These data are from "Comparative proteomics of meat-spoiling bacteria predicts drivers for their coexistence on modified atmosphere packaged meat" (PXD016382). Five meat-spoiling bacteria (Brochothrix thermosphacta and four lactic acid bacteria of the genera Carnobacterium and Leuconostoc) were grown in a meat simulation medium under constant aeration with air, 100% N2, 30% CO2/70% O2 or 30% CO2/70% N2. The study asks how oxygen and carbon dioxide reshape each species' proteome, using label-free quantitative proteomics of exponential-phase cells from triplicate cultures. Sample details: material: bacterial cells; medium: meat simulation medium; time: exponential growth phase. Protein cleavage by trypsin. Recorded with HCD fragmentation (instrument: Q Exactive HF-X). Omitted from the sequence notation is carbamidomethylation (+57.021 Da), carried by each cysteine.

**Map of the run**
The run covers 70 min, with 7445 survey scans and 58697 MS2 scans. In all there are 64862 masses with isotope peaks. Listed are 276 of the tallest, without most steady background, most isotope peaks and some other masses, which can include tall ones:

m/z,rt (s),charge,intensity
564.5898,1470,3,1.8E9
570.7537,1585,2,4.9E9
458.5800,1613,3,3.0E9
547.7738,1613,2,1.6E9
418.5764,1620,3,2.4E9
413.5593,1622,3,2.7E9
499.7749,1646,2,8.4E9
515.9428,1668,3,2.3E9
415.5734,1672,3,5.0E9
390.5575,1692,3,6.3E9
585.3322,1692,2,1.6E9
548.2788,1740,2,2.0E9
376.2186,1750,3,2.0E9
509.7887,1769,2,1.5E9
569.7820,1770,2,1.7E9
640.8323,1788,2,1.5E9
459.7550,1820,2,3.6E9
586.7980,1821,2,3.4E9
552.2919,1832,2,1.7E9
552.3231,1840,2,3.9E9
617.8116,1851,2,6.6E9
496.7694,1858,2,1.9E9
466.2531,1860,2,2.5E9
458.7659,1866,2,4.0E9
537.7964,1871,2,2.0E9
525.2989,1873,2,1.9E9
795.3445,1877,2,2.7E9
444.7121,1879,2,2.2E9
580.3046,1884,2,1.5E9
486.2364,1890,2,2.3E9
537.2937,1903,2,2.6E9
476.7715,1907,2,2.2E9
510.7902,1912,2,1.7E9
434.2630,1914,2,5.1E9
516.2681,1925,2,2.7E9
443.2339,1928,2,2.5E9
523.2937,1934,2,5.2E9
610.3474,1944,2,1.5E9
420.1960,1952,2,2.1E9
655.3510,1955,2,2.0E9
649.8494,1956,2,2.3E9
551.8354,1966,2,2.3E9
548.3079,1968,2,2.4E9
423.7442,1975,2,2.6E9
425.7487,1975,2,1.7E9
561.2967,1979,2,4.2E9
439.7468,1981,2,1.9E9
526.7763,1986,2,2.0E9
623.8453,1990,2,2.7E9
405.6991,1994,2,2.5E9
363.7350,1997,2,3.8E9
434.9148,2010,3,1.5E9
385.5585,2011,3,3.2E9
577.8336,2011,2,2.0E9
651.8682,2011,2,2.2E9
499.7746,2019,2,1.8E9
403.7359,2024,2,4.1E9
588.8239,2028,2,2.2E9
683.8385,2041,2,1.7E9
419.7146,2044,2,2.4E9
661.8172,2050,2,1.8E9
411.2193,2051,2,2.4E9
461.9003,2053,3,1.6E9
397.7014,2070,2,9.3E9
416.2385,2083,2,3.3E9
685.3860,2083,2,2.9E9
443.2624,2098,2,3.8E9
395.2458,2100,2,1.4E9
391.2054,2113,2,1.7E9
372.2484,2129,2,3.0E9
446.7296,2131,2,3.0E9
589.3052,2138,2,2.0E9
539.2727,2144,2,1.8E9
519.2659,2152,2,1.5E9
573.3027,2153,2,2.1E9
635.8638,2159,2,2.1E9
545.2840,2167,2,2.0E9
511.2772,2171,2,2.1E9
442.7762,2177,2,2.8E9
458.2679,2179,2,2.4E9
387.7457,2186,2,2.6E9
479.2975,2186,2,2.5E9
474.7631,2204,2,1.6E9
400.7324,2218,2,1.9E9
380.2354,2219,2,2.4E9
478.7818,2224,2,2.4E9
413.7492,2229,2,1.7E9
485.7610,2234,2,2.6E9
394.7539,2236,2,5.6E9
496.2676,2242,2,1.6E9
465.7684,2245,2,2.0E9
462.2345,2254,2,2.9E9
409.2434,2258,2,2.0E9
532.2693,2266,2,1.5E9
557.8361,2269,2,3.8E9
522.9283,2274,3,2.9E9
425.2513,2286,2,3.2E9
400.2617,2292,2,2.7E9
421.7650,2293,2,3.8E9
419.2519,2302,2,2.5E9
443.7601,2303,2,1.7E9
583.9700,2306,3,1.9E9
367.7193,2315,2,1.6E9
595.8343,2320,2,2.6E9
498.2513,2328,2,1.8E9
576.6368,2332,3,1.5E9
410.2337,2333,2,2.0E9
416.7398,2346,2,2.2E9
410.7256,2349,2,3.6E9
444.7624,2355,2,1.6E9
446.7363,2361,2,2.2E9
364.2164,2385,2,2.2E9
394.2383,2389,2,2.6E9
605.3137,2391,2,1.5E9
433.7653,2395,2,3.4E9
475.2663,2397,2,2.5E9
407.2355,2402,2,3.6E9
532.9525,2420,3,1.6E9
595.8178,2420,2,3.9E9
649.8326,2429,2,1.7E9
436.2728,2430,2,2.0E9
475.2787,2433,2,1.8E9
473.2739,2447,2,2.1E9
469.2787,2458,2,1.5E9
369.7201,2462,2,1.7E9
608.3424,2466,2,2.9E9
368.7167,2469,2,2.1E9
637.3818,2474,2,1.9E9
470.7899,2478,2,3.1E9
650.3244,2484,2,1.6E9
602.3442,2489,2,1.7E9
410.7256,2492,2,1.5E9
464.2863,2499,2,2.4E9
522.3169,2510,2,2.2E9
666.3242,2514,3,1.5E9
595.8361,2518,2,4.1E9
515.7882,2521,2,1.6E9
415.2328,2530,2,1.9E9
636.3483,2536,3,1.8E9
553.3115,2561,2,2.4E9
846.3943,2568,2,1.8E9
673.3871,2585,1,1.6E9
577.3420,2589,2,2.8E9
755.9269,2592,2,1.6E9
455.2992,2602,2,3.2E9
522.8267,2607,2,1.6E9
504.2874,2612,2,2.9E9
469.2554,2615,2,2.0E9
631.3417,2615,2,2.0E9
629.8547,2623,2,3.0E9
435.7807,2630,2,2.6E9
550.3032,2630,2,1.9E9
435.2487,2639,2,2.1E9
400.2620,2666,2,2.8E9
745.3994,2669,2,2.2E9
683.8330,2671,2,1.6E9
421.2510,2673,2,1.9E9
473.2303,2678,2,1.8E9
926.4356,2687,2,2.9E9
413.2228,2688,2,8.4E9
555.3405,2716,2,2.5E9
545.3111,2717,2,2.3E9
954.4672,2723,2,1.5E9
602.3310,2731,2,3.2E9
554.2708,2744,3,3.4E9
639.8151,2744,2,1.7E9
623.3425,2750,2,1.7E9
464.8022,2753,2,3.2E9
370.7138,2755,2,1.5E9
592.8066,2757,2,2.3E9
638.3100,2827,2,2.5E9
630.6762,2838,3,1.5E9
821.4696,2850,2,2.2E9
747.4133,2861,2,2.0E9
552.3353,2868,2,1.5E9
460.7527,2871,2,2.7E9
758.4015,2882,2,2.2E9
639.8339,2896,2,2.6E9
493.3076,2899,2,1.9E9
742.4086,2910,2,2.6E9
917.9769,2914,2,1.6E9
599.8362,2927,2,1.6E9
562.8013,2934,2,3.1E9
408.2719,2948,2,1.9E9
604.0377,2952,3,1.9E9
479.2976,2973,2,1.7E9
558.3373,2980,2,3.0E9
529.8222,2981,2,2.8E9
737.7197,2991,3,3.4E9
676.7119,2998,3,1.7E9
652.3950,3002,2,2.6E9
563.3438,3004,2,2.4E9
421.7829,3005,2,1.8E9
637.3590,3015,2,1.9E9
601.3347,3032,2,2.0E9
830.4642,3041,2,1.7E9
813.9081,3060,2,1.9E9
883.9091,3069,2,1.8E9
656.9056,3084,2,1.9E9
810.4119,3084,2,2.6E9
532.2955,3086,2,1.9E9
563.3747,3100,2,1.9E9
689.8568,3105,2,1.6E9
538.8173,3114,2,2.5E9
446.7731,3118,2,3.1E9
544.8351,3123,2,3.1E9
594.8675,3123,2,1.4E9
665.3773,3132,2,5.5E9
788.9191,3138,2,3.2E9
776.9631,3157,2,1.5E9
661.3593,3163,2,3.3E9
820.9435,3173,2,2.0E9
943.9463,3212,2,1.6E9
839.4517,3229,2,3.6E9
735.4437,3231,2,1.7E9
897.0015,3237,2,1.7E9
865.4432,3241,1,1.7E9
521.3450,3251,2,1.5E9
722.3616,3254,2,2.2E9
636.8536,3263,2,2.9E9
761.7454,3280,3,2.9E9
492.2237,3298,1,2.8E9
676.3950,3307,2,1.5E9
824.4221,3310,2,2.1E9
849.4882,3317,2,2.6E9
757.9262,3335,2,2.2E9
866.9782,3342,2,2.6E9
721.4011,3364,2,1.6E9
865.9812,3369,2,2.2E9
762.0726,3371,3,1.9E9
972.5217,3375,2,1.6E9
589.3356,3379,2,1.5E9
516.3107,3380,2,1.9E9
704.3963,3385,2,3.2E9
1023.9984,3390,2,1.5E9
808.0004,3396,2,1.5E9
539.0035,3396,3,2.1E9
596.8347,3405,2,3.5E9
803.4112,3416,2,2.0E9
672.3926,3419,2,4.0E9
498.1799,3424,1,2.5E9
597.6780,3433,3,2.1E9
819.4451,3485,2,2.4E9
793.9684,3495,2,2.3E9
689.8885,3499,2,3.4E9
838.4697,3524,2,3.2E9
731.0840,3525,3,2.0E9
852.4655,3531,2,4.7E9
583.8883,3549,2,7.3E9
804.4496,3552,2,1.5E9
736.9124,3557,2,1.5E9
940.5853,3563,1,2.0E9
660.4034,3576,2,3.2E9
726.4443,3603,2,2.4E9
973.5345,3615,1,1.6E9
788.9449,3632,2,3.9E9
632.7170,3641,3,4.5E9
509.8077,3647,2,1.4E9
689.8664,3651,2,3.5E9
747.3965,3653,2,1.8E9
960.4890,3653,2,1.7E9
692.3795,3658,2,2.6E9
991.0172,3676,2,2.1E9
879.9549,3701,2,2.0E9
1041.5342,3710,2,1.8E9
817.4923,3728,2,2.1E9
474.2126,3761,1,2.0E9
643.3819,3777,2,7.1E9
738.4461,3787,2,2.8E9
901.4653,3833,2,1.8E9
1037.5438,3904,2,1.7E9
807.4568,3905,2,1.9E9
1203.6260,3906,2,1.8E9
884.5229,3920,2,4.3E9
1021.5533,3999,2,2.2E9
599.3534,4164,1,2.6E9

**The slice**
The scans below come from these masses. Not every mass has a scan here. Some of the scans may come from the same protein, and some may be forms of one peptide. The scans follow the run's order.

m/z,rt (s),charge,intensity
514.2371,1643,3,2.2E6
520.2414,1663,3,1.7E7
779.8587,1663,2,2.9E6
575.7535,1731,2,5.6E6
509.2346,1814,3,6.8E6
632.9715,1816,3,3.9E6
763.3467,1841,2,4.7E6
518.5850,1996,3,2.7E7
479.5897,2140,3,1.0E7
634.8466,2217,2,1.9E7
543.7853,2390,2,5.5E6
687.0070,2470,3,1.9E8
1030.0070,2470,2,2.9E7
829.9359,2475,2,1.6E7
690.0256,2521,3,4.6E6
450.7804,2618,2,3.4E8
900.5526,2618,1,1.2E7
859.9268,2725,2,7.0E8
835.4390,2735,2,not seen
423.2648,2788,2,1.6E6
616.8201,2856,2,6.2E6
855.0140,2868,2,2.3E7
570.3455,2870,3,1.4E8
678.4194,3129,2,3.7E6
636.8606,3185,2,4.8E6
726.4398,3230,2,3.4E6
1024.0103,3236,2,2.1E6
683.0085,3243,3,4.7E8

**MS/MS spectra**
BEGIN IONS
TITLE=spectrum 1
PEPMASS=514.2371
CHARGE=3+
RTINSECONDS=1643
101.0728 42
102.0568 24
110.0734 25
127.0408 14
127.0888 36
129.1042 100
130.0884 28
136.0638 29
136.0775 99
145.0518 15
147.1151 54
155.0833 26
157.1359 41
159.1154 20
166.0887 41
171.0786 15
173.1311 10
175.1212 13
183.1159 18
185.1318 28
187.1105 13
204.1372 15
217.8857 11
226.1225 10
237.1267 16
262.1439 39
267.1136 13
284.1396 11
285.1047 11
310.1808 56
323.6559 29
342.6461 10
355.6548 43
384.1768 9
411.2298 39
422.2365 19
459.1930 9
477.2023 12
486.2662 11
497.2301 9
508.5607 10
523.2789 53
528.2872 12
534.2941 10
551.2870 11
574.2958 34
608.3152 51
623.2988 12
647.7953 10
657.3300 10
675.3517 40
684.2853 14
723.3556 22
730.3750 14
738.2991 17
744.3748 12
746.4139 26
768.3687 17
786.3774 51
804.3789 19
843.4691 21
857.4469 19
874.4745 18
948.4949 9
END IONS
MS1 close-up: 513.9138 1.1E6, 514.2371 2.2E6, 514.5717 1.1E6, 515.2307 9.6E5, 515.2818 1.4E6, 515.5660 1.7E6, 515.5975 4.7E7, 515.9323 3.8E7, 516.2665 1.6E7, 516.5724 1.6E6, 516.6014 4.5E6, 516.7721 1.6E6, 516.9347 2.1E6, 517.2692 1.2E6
Fragment annotation: Imm-E = 102.06, Imm-H = 110.07, y1-H2O = 129.10, y1-NH3 = 130.09, Imm-Y = 136.08, y1 = 147.12, b2-CH4SO = 183.12, y2 = 310.18, b6++ = 342.65, b3 = 384.18, y3 = 411.23, E(-h2o)TYT internal = 477.20, precursor-NH3+++ = 508.56, y4 = 574.30, y11++ = 647.80, y5-H2O = 657.33, b6 = 684.29, b7-NH3 = 738.30, y6-H2O = 768.37, y6 = 786.38
Best hit: VM(ox)HENGAE(-h2o)TYTYK
Reliability: 0.75
Close rivals: VM(ox)HENGAET(-h2o)YTYK (confidence 0.15)
Too few site-determining ions to place the modification firmly.
From: Dihydrolipoyl dehydrogenase (lpdA, A0A1D2LH46)

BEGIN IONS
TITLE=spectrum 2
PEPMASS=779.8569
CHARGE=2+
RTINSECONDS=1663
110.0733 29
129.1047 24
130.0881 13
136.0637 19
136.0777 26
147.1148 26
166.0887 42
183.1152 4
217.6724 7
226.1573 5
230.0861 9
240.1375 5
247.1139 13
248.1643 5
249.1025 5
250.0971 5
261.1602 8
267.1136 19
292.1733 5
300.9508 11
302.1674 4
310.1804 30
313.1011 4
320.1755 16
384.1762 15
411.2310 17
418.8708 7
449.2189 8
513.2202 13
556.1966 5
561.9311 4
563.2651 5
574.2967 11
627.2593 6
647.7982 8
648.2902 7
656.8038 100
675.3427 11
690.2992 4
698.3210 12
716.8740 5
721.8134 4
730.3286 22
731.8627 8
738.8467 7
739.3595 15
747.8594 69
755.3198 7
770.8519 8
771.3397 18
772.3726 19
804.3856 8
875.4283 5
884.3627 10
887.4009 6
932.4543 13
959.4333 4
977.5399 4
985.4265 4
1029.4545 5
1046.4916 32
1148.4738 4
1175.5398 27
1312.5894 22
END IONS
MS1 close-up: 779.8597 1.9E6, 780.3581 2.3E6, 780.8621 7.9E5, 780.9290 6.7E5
Fragment annotation: Imm-H = 110.07, y1-H2O = 129.10, y1-NH3 = 130.09, Imm-Y = 136.08, y1 = 147.11, b2-CH4SO = 183.12, b2 = 247.11, HE-H2O internal = 249.10, HE internal = 267.11, y2 = 310.18, b3-CH4SO = 320.18, b3 = 384.18, y3 = 411.23, b4-CH4SO = 449.22, b4 = 513.22, b5-CH4SO = 563.27, y4 = 574.30, b5 = 627.26, y11-H2O++ = 647.80, y11-NH3++ = 648.29, y11++ = 656.80, y5 = 675.34, y12-CH4SO++ = 698.32, y12-NH3++ = 721.81, y12++ = 730.33, precursor-CH4SO++ = 747.86, b7 = 755.32, precursor-H2O++ = 770.85, precursor-NH3++ = 771.34, y6 = 804.39, y7 = 875.43, b8 = 884.36, y8 = 932.45, b9 = 985.43, y9-NH3 = 1029.45, y9 = 1046.49, b10 = 1148.47, y10 = 1175.54, y11 = 1312.59
Best hit: VM(ox)HENGAETYTYK
Reliability: 0.99
From: Dihydrolipoyl dehydrogenase (lpdA, A0A1D2LH46)

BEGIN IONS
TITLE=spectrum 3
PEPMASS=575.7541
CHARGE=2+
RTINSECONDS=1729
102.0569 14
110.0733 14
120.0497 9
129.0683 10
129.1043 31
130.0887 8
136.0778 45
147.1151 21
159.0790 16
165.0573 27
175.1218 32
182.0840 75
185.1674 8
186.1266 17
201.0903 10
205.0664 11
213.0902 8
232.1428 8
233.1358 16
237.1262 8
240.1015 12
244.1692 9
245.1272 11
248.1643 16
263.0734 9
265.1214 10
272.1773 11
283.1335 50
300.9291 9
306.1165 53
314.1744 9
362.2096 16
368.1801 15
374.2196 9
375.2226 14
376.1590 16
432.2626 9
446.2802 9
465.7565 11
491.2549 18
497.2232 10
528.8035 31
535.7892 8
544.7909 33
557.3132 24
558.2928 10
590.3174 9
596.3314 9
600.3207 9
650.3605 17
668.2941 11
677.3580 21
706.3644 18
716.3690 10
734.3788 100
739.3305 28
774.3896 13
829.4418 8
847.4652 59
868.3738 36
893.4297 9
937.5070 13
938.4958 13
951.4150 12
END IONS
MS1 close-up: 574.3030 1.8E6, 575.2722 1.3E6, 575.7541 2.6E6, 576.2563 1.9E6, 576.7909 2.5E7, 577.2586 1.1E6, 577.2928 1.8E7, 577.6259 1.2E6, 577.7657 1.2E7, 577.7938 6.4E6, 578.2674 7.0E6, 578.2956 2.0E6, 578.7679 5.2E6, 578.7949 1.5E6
Fragment annotation: Imm-E = 102.06, Imm-H = 110.07, Imm-Y = 136.08, y1 = 182.08, y2-H2O = 265.12, y2 = 283.13, b3 = 368.18, b4 = 497.22, b6 = 668.29, b7 = 739.33, b8 = 868.37, b9-H2O = 951.42
Best hit: VMHENGAETY
Reliability: 0.99
From: Dihydrolipoyl dehydrogenase (lpdA, A0A1D2LH46)

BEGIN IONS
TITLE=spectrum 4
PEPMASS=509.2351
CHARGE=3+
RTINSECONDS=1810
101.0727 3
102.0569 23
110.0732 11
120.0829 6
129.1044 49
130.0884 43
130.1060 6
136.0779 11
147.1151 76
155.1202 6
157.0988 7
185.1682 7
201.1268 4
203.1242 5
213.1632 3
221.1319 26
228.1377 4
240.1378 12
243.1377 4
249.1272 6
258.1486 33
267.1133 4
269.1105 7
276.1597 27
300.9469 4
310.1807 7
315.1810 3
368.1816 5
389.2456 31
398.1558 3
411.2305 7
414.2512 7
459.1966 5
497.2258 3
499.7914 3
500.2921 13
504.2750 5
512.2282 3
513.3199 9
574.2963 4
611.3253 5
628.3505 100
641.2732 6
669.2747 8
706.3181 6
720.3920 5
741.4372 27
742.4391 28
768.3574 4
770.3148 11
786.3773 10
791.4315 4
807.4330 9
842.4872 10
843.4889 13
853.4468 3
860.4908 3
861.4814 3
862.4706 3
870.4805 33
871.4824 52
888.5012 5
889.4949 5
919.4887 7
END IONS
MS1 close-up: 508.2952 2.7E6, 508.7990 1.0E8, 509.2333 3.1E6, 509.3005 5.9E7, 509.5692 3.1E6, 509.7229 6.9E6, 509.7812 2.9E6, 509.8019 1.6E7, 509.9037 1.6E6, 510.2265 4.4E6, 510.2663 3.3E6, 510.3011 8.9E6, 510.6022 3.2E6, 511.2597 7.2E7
Against scan 2, the neutral mass is about 33.02 Da lighter. The peaks in common include that scan's y1, y2, y3 and y4.
Fragment annotation: Imm-E = 102.06, Imm-H = 110.07, y1-H2O = 129.10, y1-NH3 = 130.09, y1-H2O M+1 = 130.11, Imm-Y = 136.08, y1 = 147.12, a2 = 203.12, y2 = 310.18, b3 = 368.18, MHE internal = 398.16, y3 = 411.23, b4 = 497.23, y4 = 574.30, y6-H2O = 786.38
Best hit: VMHEN(-nh3)GAETYTYK
Reliability: 0.70
From: Dihydrolipoyl dehydrogenase (lpdA, A0A1D2LH46), if the peptide is right

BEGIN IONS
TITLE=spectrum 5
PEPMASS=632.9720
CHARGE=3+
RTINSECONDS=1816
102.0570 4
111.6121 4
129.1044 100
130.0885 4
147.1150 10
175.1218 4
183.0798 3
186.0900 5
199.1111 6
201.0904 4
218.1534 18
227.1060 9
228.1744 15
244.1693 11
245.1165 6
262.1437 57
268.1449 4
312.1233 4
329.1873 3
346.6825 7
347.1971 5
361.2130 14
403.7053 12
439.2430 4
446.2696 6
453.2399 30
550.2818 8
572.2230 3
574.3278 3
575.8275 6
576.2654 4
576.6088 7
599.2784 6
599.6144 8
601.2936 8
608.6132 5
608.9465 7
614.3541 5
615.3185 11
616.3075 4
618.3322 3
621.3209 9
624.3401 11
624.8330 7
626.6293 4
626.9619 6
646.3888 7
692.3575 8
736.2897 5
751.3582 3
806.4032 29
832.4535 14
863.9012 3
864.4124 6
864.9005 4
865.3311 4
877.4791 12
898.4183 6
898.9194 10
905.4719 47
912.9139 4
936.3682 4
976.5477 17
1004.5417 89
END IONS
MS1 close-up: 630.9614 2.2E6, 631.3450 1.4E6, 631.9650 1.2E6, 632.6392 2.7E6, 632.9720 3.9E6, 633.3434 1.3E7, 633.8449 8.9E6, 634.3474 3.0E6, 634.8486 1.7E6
Fragment annotation: no assignments
Best hit: not identified

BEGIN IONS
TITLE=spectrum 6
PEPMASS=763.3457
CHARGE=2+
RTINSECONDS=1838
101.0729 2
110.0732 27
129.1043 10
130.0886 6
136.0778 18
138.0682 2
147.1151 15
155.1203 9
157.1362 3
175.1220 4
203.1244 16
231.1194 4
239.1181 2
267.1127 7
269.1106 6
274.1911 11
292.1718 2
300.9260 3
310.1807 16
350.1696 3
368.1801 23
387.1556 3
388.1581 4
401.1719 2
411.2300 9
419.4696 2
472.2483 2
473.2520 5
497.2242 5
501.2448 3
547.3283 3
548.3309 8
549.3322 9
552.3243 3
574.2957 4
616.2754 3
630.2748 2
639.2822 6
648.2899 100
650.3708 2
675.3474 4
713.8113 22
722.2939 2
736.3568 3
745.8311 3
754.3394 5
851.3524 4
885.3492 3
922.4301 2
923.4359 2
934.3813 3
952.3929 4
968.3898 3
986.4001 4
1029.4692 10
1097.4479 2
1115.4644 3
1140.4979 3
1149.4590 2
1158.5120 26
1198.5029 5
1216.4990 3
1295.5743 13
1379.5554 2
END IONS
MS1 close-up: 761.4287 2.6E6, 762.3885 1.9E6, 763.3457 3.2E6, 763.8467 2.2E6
Compared with scan 2, this peptide measures about 33.02 Da lighter. Recurring here: scan 2's y1, y2, y3, y4 and y5. Moved by the same mass, divided by the ion's charge: scan 2's b8 to 851.35, b9 to 952.39, b10 to 1115.46, y12++ to 713.81.
Fragment annotation: Imm-H = 110.07, y1-H2O = 129.10, y1-NH3 = 130.09, Imm-Y = 136.08, y1 = 147.12, a2 = 203.12, b2 = 231.12, HE-CO internal = 239.12, HE internal = 267.11, MH internal = 269.11, y2-H2O = 292.17, y2 = 310.18, b3-H2O = 350.17, b3 = 368.18, y3 = 411.23, b4 = 497.22, y4 = 574.30, y11-H2O++ = 639.28, y11++ = 648.29, y5 = 675.35, y12++ = 713.81, precursor-H2O++ = 754.34, b8 = 851.35, b9-H2O = 934.38, b9 = 952.39, y9 = 1029.47, b10-H2O = 1097.45, b10 = 1115.46, y10-H2O = 1140.50, y10 = 1158.51, b11-H2O = 1198.50, y11 = 1295.57
Best hit: VMHEN(-nh3)GAETYTYK
Reliability: 0.70
From: Dihydrolipoyl dehydrogenase (lpdA, A0A1D2LH46), if the peptide is right

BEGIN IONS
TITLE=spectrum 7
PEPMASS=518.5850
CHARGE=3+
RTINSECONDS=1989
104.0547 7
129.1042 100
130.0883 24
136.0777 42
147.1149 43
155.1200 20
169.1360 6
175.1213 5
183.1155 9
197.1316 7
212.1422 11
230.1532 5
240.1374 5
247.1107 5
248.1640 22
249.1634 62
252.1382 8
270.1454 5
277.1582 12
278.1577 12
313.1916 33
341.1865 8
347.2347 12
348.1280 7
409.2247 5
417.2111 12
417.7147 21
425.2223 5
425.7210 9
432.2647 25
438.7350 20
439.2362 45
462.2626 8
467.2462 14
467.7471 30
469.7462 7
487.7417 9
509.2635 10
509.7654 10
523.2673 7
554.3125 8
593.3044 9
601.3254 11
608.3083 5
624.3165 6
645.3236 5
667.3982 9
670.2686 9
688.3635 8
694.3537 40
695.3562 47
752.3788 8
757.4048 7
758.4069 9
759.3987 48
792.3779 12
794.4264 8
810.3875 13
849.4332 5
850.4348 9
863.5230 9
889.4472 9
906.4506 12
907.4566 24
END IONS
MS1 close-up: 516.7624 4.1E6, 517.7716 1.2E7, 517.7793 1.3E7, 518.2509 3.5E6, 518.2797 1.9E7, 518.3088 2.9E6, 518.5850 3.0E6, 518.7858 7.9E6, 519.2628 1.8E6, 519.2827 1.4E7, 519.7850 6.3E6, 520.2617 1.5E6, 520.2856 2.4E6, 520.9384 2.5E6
Fragment annotation: no assignments
Best hit: unknown

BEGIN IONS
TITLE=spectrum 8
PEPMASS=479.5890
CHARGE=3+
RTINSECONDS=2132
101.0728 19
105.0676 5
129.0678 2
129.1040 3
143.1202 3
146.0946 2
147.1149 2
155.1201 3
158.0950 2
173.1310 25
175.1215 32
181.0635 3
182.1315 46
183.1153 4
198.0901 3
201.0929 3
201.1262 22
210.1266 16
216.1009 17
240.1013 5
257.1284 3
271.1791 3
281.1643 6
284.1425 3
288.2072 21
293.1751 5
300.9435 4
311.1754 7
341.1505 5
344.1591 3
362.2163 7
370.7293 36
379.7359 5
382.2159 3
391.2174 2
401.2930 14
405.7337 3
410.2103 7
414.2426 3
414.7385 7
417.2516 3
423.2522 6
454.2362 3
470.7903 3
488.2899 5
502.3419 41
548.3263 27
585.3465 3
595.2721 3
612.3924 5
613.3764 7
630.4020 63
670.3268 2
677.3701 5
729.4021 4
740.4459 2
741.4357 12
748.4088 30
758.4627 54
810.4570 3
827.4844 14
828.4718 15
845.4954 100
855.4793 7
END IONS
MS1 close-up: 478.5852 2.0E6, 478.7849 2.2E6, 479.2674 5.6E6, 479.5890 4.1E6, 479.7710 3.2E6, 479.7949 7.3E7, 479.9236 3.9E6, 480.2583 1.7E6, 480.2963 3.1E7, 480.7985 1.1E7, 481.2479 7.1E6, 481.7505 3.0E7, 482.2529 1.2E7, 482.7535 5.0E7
Fragment annotation: y1-NH3 = 158.10, y1 = 175.12, y5++ = 293.18, y3 = 417.25, y4 = 488.29, y5 = 585.35, b5 = 595.27, y7 = 729.40
Best hit: CTHPVLSGPAIER
Reliability: 0.55
From: Ribose-phosphate pyrophosphokinase (prs, A0A1D2M0D6), if the peptide is right

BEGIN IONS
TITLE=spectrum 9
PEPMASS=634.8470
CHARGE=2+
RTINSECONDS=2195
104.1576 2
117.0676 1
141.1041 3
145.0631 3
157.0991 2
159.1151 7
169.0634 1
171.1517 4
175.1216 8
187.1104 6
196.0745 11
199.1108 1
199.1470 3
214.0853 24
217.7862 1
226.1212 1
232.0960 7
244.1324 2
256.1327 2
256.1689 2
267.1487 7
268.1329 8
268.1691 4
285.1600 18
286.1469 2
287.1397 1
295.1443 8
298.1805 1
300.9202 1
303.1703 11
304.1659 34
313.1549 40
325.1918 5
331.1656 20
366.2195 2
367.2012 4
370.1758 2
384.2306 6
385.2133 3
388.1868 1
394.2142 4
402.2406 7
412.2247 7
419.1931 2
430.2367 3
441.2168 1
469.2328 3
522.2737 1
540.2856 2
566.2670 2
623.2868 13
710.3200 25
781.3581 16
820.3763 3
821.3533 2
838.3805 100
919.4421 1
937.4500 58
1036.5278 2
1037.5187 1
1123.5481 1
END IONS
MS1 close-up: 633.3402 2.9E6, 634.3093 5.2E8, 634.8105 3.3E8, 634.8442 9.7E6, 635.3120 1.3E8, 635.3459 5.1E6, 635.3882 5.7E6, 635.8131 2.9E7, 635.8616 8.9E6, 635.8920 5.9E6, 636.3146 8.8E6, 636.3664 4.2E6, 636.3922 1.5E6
Fragment annotation: no assignments
Best hit: no reliable match

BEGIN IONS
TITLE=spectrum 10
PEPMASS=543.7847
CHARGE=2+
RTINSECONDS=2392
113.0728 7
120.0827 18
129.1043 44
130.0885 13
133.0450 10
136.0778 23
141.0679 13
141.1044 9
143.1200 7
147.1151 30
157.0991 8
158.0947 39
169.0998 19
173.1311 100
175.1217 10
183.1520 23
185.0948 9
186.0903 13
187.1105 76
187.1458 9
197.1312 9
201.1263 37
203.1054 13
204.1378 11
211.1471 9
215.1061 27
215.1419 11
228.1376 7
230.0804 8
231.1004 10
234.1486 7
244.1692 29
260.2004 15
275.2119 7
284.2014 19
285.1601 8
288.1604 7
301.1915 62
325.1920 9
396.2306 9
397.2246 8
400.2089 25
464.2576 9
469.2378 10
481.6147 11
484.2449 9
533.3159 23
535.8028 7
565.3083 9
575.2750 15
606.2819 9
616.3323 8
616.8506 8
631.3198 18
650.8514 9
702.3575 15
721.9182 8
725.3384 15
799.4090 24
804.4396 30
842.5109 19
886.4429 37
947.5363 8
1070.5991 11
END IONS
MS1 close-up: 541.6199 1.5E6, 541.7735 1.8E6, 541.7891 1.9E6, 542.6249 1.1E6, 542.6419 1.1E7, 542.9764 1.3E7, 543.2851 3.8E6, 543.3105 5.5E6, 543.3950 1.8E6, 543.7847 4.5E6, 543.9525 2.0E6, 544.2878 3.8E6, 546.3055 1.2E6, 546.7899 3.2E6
Fragment annotation: Imm-F = 120.08, y1-H2O = 129.10, y1-NH3 = 130.09, Imm-Y = 136.08, y1 = 147.12, a2 = 173.13, b2 = 201.13, b3 = 288.16, y7++ = 400.21, y4 = 484.24, y5 = 631.32, y6 = 702.36, y7 = 799.41, y8 = 886.44
Best hit: SISPAFSSYK
Reliability: 0.99
From: Protein-tyrosine-phosphatase (CNY62_04300, A0A1D2L2Z5)

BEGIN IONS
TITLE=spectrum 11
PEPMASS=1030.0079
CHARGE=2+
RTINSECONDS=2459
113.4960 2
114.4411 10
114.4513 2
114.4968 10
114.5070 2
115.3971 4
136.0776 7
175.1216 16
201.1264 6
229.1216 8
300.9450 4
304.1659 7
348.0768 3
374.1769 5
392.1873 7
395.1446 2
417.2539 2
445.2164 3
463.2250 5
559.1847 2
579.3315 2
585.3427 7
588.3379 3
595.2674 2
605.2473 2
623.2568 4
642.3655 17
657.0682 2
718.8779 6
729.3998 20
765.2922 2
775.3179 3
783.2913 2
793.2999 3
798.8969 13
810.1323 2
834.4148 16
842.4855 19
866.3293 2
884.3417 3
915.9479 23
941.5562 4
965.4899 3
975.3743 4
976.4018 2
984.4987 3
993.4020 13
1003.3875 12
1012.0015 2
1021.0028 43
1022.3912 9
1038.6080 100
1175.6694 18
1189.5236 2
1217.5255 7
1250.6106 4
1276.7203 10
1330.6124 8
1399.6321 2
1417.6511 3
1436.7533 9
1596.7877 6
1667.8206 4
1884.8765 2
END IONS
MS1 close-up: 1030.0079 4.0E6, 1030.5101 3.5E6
Fragment annotation: Imm-Y = 136.08, y1 = 175.12, a2 = 201.13, b2 = 229.12, y2 = 304.17, b3-H2O = 374.18, b3 = 392.19, YAC internal = 395.14, y3 = 417.25, b4-H2O = 445.22, b4 = 463.23, CCTH internal = 559.18, y11-H2O++ = 579.33, y5 = 585.34, y11++ = 588.34, a5 = 595.27, b5-H2O = 605.25, b5 = 623.26, y6 = 642.37, y13++ = 718.88, y7 = 729.40, b6 = 783.29, y14++ = 798.90, y15++ = 834.41, y8 = 842.49, b7-H2O = 866.33, b7 = 884.34, y16++ = 915.95, y9 = 941.56, y17++ = 965.49, b8-H2O = 1003.39, precursor-H2O++ = 1021.00, y10 = 1038.61, y11 = 1175.67, a10 = 1189.52, b10 = 1217.53, y12 = 1276.72, b11 = 1330.61, b12-H2O = 1399.63, b12 = 1417.65, y13 = 1436.75, y14 = 1596.79, y15 = 1667.82, b17 = 1884.88
Best hit: EVYACCTHPVLSGPAIER
Reliability: 0.98
From: Ribose-phosphate pyrophosphokinase (prs, A0A1D2M0D6)

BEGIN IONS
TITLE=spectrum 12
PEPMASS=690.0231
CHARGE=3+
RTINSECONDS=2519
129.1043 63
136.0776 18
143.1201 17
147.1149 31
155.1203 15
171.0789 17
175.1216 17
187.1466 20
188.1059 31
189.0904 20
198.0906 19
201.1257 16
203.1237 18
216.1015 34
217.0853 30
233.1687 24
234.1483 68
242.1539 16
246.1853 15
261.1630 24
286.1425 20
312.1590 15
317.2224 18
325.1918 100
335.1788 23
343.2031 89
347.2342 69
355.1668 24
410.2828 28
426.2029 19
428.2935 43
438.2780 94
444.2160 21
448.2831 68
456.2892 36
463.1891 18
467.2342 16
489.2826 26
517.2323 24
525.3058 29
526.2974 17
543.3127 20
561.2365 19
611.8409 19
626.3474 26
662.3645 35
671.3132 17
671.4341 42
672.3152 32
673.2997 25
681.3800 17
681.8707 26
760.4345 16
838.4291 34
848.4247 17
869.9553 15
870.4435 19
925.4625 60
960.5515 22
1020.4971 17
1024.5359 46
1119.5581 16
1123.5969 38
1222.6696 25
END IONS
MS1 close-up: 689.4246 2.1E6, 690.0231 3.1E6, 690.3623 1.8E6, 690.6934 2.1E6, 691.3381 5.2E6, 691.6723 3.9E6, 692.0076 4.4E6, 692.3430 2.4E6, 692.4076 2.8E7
Fragment annotation: y1 = 175.12, a2 = 188.11, b2-H2O = 198.09, b2 = 216.10, b3-NH3 = 312.16, b4-H2O = 426.20, b4 = 444.22, y5 = 489.28, y12++ = 611.84, y6 = 626.35, y8 = 838.43, y17++ = 870.44, y9 = 925.46, y10 = 1024.54, y11 = 1123.60, y12 = 1222.67
Best hit: NTIDTSN(deam)VVVVSPDHGGVTR
Reliability: 0.85
From: Ribose-phosphate pyrophosphokinase (prs, A0A1D2M0D6)

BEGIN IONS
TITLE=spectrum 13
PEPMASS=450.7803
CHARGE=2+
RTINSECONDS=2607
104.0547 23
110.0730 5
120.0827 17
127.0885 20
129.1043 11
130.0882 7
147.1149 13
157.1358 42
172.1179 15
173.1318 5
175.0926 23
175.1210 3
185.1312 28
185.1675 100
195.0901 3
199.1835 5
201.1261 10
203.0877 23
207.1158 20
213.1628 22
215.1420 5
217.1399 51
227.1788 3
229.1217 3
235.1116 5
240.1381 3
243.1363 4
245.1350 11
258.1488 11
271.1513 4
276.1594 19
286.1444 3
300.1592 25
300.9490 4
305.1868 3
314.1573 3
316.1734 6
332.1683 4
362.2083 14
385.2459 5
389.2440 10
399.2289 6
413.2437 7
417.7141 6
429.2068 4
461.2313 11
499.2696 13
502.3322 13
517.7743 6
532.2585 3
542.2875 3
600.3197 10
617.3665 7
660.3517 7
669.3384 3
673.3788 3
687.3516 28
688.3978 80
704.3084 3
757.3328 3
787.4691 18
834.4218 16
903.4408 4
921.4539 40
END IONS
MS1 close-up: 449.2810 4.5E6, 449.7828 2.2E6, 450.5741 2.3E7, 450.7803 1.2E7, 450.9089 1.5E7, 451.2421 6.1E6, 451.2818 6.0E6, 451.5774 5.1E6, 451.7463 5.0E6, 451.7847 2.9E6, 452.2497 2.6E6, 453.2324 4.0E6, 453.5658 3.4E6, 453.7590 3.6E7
Fragment annotation: y1-H2O = 129.10, y1-NH3 = 130.09, y1 = 147.11, a2 = 185.17, b2 = 213.16, y2-H2O = 258.15, y2 = 276.16, VAD internal = 286.14, ADL internal = 300.16, y3 = 389.24, b4 = 399.23, ADLI internal = 413.24, y4 = 502.33, y6 = 688.40, y7 = 787.47
Best hit: LVADLIEK
Reliability: 0.99
From: Ribose-phosphate pyrophosphokinase (prs, A0A1D2M0D6)
Another precursor seems to contribute: IAMLSFSTHGSAK/3 at m/z 450.58, with b2 = 185.13, y3 = 305.19, b3 = 316.17, y4 = 362.21, y5 = 499.27, y6 = 600.32, y7 = 687.35, y8 = 834.42, y9 = 921.45

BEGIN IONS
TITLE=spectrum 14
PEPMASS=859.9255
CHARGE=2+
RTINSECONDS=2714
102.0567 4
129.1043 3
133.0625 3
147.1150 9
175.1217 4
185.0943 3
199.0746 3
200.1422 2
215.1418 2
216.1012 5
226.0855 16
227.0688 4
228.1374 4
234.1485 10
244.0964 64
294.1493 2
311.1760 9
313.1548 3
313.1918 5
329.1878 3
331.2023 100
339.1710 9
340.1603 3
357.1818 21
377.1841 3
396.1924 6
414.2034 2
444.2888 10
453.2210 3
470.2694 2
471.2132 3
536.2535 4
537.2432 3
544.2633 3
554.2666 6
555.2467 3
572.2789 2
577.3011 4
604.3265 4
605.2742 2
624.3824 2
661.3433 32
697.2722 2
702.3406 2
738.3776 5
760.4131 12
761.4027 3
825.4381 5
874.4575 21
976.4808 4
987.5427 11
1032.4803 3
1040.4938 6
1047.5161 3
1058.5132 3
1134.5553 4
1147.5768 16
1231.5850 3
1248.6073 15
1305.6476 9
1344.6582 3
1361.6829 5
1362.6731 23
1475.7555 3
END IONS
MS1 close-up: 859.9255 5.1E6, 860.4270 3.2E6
Fragment annotation: a1 = 102.06, y1-H2O = 129.10, y1 = 147.12, PS internal = 185.09, NL-CO internal = 200.14, a2 = 216.10, b2-H2O = 226.09, b2-NH3 = 227.07, NL internal = 228.14, y2 = 234.15, b2 = 244.10, y3-H2O = 313.19, a3 = 329.19, y3 = 331.20, b3-H2O = 339.17, b3 = 357.18, b4-H2O = 396.19, b4 = 414.20, y4 = 444.29, b6-H2O = 554.27, b6-NH3 = 555.25, b6 = 572.28, y5 = 604.33, y6 = 661.34, y14++ = 738.38, y7 = 760.41, y8 = 874.46, y9 = 987.54, b10-H2O = 1040.49, b10 = 1058.51, y10 = 1147.58, y12 = 1305.65, y13-H2O = 1344.66, y13 = 1362.67, y14 = 1475.76
Best hit: ENLGGTCLNVGCIPSK
Reliability: 0.99
From: Dihydrolipoyl dehydrogenase (lpdA, A0A1D2LH46)

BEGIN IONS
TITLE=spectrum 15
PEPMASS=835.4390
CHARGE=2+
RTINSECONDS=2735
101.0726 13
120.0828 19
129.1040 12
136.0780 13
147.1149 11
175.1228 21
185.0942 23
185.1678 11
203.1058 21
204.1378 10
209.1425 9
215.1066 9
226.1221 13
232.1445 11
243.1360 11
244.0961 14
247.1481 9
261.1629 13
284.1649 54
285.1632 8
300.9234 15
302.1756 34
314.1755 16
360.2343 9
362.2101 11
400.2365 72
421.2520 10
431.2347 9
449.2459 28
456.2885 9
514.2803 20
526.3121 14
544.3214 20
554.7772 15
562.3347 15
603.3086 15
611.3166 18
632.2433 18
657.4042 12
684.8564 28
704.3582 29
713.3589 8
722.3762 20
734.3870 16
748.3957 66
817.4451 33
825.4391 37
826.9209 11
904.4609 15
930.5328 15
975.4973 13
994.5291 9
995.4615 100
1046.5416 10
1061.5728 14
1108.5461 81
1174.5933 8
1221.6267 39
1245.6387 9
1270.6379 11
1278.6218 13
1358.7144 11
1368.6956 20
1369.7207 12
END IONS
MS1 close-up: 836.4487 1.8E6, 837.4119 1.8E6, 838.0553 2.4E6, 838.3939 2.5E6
Fragment annotation: Imm-F = 120.08, y1 = 175.12, b2-H2O = 185.09, b2 = 203.11, PAG internal = 226.12, y2 = 232.14, VF internal = 247.15, FL internal = 261.16, b3-H2O = 284.16, b3 = 302.18, VFL internal = 360.23, y4 = 400.24, a4 = 421.25, b4-H2O = 431.23, b4 = 449.25, y5 = 514.28, b5-H2O = 544.32, y10++ = 554.78, b5 = 562.33, y11++ = 611.32, b6-H2O = 657.40, y12++ = 684.86, y13++ = 734.39, y7 = 748.40, b7-H2O = 817.45, precursor-NH3++ = 826.92, y9 = 995.46, y10 = 1108.55, y11 = 1221.63, b11 = 1270.64, y12 = 1368.70
Best hit: TTVFLLCSPHNPAGR
Reliability: 0.99
From: cysteine-S-conjugate beta-lyase (CNY62_07520, A0A1D2L589)
Another precursor seems to contribute: GGEFGCMIITHYQR/2 at m/z 834.90, with b3 = 244.10, y4 = 603.31, y5 = 704.36, y7 = 930.53, y8 = 1061.57, y10 = 1278.62

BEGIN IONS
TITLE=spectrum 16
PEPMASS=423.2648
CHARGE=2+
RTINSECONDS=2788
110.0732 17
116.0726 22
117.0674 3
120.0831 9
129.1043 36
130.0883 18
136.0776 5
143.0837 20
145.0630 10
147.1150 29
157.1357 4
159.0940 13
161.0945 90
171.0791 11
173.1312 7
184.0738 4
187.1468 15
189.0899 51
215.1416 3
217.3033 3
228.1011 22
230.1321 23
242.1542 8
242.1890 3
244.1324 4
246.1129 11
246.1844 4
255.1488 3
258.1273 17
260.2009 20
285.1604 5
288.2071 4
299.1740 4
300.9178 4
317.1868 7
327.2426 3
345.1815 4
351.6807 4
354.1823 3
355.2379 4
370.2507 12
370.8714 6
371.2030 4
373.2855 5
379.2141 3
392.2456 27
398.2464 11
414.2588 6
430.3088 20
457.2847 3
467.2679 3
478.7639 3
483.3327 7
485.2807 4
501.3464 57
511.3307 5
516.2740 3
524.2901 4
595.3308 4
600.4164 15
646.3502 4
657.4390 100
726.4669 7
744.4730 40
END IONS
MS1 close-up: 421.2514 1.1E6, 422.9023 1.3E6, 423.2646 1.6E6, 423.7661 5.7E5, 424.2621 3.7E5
Fragment annotation: SG-CO internal = 117.07, y1-H2O = 129.10, y1-NH3 = 130.09, SG internal = 145.06, y1 = 147.12, a2 = 161.09, b2-H2O = 171.08, b2 = 189.09, b3-H2O = 228.10, AGL internal = 242.15, y2-H2O = 242.19, SGV internal = 244.13, b3 = 246.11, y2 = 260.20, GVAG internal = 285.16, a4 = 317.19, b4 = 345.18, AGLL internal = 355.24, y3 = 373.29, precursor-H2O++ = 414.26, y4 = 430.31, y5 = 501.35, y6 = 600.42, y7 = 657.44, y8-H2O = 726.47, y8 = 744.47
Best hit: TSGVAGLLK
Reliability: 0.99
From: Dihydrolipoyl dehydrogenase (lpdA, A0A1D2LH46)

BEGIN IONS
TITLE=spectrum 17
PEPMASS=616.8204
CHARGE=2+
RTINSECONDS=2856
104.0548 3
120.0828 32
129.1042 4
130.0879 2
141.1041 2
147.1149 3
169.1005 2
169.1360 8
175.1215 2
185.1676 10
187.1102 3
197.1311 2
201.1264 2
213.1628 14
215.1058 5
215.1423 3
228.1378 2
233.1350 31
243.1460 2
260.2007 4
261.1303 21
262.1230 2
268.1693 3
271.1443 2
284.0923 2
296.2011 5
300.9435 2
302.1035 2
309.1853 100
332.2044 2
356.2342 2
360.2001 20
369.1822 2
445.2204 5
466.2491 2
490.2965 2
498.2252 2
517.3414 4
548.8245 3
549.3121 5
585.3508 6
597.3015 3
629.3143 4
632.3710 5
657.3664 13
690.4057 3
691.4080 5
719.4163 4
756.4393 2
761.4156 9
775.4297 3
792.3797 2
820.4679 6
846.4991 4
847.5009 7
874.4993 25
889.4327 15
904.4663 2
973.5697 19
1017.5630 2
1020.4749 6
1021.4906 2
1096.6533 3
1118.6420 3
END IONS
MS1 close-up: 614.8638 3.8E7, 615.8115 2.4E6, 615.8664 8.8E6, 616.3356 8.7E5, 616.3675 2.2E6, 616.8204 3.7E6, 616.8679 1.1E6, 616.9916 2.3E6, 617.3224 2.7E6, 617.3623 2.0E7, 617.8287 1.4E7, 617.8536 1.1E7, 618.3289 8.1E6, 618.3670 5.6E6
Fragment annotation: Imm-M = 104.05, y1 = 175.12, a2 = 185.17, b2 = 213.16, y7++ = 445.22, y4 = 466.25, y5 = 629.31, y6 = 792.38, y7 = 889.43, y8 = 1020.47
Best hit: IVMPYYGYAR
Reliability: 0.90
From: Ribose-phosphate pyrophosphokinase (prs, A0A1D2M0D6)

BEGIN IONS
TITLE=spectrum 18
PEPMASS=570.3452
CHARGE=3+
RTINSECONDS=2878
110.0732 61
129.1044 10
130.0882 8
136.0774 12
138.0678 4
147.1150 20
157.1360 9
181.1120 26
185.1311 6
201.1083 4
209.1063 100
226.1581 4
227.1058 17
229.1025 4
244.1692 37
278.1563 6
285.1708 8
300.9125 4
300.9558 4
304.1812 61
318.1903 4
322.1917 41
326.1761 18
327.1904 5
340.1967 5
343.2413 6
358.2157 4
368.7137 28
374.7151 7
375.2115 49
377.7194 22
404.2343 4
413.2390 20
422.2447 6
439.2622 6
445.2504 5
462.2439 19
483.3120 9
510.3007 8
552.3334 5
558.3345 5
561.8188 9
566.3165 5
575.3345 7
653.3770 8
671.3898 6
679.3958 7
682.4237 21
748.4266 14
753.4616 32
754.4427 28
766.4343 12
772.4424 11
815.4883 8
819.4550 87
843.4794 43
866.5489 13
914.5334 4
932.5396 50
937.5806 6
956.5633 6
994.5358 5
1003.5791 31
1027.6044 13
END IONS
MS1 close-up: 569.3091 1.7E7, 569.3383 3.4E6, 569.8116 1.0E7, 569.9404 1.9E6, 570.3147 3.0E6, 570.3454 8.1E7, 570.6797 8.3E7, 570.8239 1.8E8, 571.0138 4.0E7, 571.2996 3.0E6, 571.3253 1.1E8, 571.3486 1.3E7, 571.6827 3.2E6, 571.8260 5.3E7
Fragment annotation: y1-H2O = 129.10, y1-NH3 = 130.09, y1 = 147.12, y2-H2O = 226.16, y2 = 244.17, y5++ = 285.17, PEV internal = 326.18, b6-H2O++ = 327.19, y3 = 343.24, b7-H2O++ = 377.72, b8-H2O++ = 413.24, b8++ = 422.24, LPEV internal = 439.26, b4 = 483.31, b5-H2O = 552.33, b6-H2O = 653.38, b6 = 671.39, y6 = 682.42, y7 = 753.46, b7 = 772.44, a8 = 815.49, b8 = 843.48, y8 = 866.55, y9 = 937.58, b9 = 956.56, b10 = 1027.60
Best hit: RVLNSTTALALPEVPK
Reliability: 0.99
From: Dihydrolipoyl dehydrogenase (lpdA, A0A1D2LH46)
Another precursor seems to contribute: HALPFLSPMK/2 at m/z 570.82, with b2 = 209.11, y2 = 278.16, b3 = 322.19, y3 = 375.21, y4 = 462.24, b5 = 566.32, y5 = 575.33, b7 = 766.43, y7 = 819.46, y8 = 932.54, b9 = 994.54, y9 = 1003.58

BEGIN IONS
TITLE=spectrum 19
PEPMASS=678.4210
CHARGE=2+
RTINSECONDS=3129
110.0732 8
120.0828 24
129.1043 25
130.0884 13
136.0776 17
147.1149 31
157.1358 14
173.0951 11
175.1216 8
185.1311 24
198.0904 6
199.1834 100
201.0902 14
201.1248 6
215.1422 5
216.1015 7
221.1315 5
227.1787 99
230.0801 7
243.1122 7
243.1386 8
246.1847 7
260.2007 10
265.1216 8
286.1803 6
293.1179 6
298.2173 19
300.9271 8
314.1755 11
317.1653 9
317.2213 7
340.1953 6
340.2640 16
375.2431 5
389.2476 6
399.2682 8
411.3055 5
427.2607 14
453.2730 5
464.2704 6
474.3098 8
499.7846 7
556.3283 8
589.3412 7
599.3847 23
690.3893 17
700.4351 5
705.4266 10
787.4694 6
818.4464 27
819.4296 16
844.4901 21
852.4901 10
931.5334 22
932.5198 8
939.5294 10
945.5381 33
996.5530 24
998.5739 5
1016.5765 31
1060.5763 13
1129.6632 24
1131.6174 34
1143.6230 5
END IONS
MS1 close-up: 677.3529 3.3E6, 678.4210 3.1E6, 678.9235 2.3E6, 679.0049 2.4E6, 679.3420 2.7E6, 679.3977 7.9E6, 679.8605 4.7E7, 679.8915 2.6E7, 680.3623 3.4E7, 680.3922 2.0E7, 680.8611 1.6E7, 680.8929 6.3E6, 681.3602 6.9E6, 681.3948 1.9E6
Fragment annotation: y1-H2O = 129.10, y1-NH3 = 130.09, y1 = 147.11, IA-CO internal = 157.14, AT internal = 173.10, IA internal = 185.13, a2 = 199.18, IE-CO internal = 215.14, b2 = 227.18, IE internal = 243.14, y2 = 260.20, IAT internal = 286.18, IIA internal = 298.22, b3 = 340.26, y3 = 389.25, IIAT internal = 399.27, b4 = 411.31, y9-H2O++ = 464.27, y10-H2O++ = 499.78, y11-H2O++ = 556.33, y5 = 599.38, y6 = 700.44, y7 = 787.47, y8 = 844.49, y9 = 945.54, y10-H2O = 998.57, y10 = 1016.58, y11 = 1129.66
Best hit: LIIATGSTPIEIK
Reliability: 0.99
From: Dihydrolipoyl dehydrogenase (lpdA, A0A1D2LH46)

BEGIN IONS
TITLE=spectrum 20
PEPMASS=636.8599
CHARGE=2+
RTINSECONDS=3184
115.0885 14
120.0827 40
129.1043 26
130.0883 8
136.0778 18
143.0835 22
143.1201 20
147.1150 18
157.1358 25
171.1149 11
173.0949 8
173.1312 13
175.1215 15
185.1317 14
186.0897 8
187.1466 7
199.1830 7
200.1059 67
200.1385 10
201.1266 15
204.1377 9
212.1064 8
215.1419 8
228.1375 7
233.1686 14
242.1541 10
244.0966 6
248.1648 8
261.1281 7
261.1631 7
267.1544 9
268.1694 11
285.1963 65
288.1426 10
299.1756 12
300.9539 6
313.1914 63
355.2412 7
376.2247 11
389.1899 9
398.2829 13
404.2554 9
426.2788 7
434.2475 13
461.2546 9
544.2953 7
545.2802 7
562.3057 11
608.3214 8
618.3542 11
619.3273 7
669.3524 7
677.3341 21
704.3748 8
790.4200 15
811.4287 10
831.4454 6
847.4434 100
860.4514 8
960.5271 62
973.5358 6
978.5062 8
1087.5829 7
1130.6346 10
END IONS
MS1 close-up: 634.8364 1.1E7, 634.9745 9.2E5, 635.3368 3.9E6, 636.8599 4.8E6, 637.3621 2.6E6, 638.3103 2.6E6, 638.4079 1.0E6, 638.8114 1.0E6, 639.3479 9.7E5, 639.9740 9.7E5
Fragment annotation: a2 = 115.09, y1-H2O = 129.10, y1-NH3 = 130.09, b2 = 143.08, GL-CO internal = 143.12, y1 = 147.12, GL internal = 171.11, b3 = 200.11, AGL internal = 242.15, DQ internal = 244.10, y2 = 248.16, a4 = 285.20, b4 = 313.19, AGLI internal = 355.24, a5 = 398.28, b5 = 426.28, y3 = 434.25, y4-H2O = 544.30, y4-NH3 = 545.28, y4 = 562.31, y5 = 677.33, y6 = 790.42, y7 = 847.44, y8 = 960.53, y10 = 1130.63
Best hit: AAGLIGIDQWTK
Reliability: 0.99
From: Lipoprotein signal peptidase (lspA, A0A2X0S0N5)

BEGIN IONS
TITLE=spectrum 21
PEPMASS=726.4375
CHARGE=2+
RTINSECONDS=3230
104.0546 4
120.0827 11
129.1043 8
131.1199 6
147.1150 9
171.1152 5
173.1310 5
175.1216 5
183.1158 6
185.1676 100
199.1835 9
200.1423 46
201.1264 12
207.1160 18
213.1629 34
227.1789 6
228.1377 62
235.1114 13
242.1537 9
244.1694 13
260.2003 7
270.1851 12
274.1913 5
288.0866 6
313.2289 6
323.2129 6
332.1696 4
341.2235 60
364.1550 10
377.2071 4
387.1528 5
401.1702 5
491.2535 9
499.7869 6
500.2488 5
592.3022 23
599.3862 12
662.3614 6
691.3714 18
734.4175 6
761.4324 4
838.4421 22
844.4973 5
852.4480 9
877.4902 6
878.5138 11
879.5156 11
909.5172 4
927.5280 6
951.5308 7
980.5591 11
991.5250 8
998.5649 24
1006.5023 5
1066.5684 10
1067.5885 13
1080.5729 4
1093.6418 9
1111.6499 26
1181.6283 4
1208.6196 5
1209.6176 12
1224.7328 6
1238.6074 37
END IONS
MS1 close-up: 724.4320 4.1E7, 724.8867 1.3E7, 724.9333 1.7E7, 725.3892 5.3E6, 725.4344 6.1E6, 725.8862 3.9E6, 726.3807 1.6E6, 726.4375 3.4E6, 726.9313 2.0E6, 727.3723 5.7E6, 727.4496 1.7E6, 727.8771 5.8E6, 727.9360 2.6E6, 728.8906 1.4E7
Against scan 19, the neutral mass is about 96.03 Da heavier. Shared peaks include scan 19's y1, y2, y5 and y8.
Fragment annotation: y1-H2O = 129.10, y1 = 147.12, a2 = 200.14, b2 = 228.14, y2 = 260.20, a3 = 313.23, b3-H2O = 323.21, b3 = 341.22, y10++ = 499.79, y5 = 599.39, y8 = 844.50, y9-H2O = 909.52, y9 = 927.53, y10-H2O = 980.56, y10 = 998.56, y11-H2O = 1093.64, y11 = 1111.65, y12 = 1224.73
Best hit: NLIIAT(-h2o)GSTPIEIK
Reliability: 0.75
Close rivals: NLIIATGST(-h2o)PIEIK (confidence 0.05); NLIIATGS(-h2o)TPIEIK (confidence 0.05)
Too few site-determining ions to place the modification firmly.
From: Dihydrolipoyl dehydrogenase (lpdA, A0A1D2LH46)

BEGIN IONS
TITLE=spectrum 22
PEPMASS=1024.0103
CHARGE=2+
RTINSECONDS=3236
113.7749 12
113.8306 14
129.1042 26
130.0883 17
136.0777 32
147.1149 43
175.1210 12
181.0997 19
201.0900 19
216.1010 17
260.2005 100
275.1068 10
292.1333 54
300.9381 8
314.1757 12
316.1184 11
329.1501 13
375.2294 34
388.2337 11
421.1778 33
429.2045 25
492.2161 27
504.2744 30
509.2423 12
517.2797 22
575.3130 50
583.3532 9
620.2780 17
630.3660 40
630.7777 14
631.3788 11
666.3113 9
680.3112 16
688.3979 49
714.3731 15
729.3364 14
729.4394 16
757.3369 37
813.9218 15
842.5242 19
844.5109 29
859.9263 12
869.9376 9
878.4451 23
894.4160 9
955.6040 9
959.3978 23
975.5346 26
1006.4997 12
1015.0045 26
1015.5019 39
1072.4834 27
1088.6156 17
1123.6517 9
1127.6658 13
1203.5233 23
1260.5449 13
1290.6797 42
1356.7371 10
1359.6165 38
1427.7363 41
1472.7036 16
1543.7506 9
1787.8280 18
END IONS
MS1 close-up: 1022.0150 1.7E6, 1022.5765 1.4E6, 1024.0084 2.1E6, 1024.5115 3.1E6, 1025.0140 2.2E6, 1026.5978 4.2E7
Fragment annotation: y1-H2O = 129.10, y1-NH3 = 130.09, Imm-Y = 136.08, y1 = 147.11, y2 = 260.20, b2-NH3 = 275.11, b2 = 292.13, AED internal = 316.12, QEA internal = 329.15, y3 = 375.23, b3 = 421.18, LAED internal = 429.20, b4 = 492.22, y4 = 504.27, y5 = 575.31, b5 = 620.28, b11++ = 630.78, b12++ = 680.31, y6 = 688.40, y13++ = 714.37, a6 = 729.34, b6 = 757.34, y15++ = 813.92, y16-NH3++ = 869.94, y16++ = 878.45, b16++ = 894.42, b8 = 959.40, y9 = 975.53, precursor-H2O++ = 1015.00, precursor-NH3++ = 1015.50, b9 = 1072.48, y10 = 1088.62, b10 = 1203.52, b11 = 1260.54, y12 = 1290.68, b12 = 1359.62, y13 = 1427.74, b13 = 1472.70, b14 = 1543.75, b16 = 1787.83
Best hit: YQEAQHSDIMGVLAEDIK
Reliability: 0.99
From: Dihydrolipoyl dehydrogenase (lpdA, A0A1D2LH46)
Another precursor seems to contribute: AEIETM(ox)NDGDILVLENVR/2 at m/z 1024.01, with y1 = 175.12, b2 = 201.09, b3 = 314.18, y3 = 388.23, y4 = 517.28, y5 = 630.37, y6 = 729.44, y7 = 842.52, y8 = 955.60, y12 = 1356.74

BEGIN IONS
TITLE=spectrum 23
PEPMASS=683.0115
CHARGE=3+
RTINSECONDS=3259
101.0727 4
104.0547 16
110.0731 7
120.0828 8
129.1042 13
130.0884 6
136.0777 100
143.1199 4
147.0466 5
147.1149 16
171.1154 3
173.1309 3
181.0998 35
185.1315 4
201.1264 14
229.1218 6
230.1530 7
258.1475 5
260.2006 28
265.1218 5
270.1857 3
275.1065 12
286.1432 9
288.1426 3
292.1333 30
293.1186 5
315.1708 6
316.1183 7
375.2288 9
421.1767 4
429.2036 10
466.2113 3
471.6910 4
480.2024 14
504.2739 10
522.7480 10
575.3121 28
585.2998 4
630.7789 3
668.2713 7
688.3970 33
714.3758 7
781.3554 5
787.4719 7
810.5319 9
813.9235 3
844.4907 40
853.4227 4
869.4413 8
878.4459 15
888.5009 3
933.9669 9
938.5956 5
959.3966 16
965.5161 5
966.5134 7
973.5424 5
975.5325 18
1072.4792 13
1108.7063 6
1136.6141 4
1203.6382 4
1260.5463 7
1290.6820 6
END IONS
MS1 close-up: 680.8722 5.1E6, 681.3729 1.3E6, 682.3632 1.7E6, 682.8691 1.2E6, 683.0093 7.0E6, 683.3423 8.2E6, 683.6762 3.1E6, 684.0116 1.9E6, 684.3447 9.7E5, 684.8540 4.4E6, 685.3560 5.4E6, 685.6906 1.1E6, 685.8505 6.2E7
The same neutral mass as scan 22, at another charge and at about the same time. The peaks in common include scan 22's y4, y5, y6, y9, y12, y13++, y15++ and y16++.
Fragment annotation: Imm-Q = 101.07, Imm-M = 104.05, Imm-H = 110.07, y1-H2O = 129.10, y1-NH3 = 130.09, Imm-Y = 136.08, y1 = 147.11, LA internal = 185.13, DI-CO internal = 201.13, DI internal = 229.12, y2 = 260.20, GVL internal = 270.19, b2-NH3 = 275.11, MGV internal = 288.14, b2 = 292.13, AED internal = 316.12, y3 = 375.23, b3 = 421.18, LAED internal = 429.20, EAQH internal = 466.21, b8-NH3++ = 471.69, b8++ = 480.20, y4 = 504.27, y5 = 575.31, b11++ = 630.78, y6 = 688.40, y13++ = 714.38, y7 = 787.47, y15++ = 813.92, y8 = 844.49, y16-H2O++ = 869.44, y16++ = 878.45, y17-NH3++ = 933.97, b8 = 959.40, y9 = 975.53, b9 = 1072.48, y11 = 1203.64, b11 = 1260.55, y12 = 1290.68
Best hit: YQEAQHSDIMGVLAEDIK
Reliability: 0.99
From: Dihydrolipoyl dehydrogenase (lpdA, A0A1D2LH46)

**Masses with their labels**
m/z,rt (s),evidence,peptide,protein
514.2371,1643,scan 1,VM(ox)HENGAE(-h2o)TYTYK (site uncertain),lpdA
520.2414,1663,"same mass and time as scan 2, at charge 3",VM(ox)HENGAETYTYK,lpdA
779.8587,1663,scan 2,VM(ox)HENGAETYTYK,lpdA
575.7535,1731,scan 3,VMHENGAETY,lpdA
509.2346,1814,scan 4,VMHEN(-nh3)GAETYTYK (uncertain),"lpdA, if the peptide is right"
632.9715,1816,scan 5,no label,-
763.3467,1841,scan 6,VMHEN(-nh3)GAETYTYK (uncertain),"lpdA, if the peptide is right"
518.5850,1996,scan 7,no label,-
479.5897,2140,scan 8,CTHPVLSGPAIER (uncertain),"prs, if the peptide is right"
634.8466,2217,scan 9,no label,-
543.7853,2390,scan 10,SISPAFSSYK,Protein-tyrosine-phosphatase (A0A1D2L2Z5)
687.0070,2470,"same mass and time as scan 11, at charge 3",EVYACCTHPVLSGPAIER,prs
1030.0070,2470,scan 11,EVYACCTHPVLSGPAIER,prs
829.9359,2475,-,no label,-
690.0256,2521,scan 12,NTIDTSN(deam)VVVVSPDHGGVTR,prs
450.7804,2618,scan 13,LVADLIEK,prs
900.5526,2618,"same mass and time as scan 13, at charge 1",LVADLIEK,prs
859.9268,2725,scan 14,ENLGGTCLNVGCIPSK,lpdA
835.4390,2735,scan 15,TTVFLLCSPHNPAGR,cysteine-S-conjugate beta-lyase (A0A1D2L589)
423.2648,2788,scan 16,TSGVAGLLK,lpdA
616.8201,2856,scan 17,IVMPYYGYAR,prs
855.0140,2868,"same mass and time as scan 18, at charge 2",RVLNSTTALALPEVPK,lpdA
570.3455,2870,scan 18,RVLNSTTALALPEVPK,lpdA
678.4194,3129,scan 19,LIIATGSTPIEIK,lpdA
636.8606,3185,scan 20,AAGLIGIDQWTK,lspA
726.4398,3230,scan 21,NLIIAT(-h2o)GSTPIEIK (site uncertain),lpdA
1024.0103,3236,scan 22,YQEAQHSDIMGVLAEDIK,lpdA
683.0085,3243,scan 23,YQEAQHSDIMGVLAEDIK,lpdA

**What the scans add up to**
- Scans 1, 2, 3, 14, 16, 18, 19, 21, 22 and 23: 8 peptides of Dihydrolipoyl dehydrogenase (lpdA, A0A1D2LH46). These scans cover residues 41-56, 65-82, 100-108, 129-155 and 162-177 of its 467 residues. Scans 4 and 6 may belong here too.
- Scans 11, 12, 13 and 17: 4 peptides of Ribose-phosphate pyrophosphokinase (prs, A0A1D2M0D6). These scans cover residues 93-102, 117-124, 163-182 and 248-265 of its 318 residues. Scan 8 may belong here too.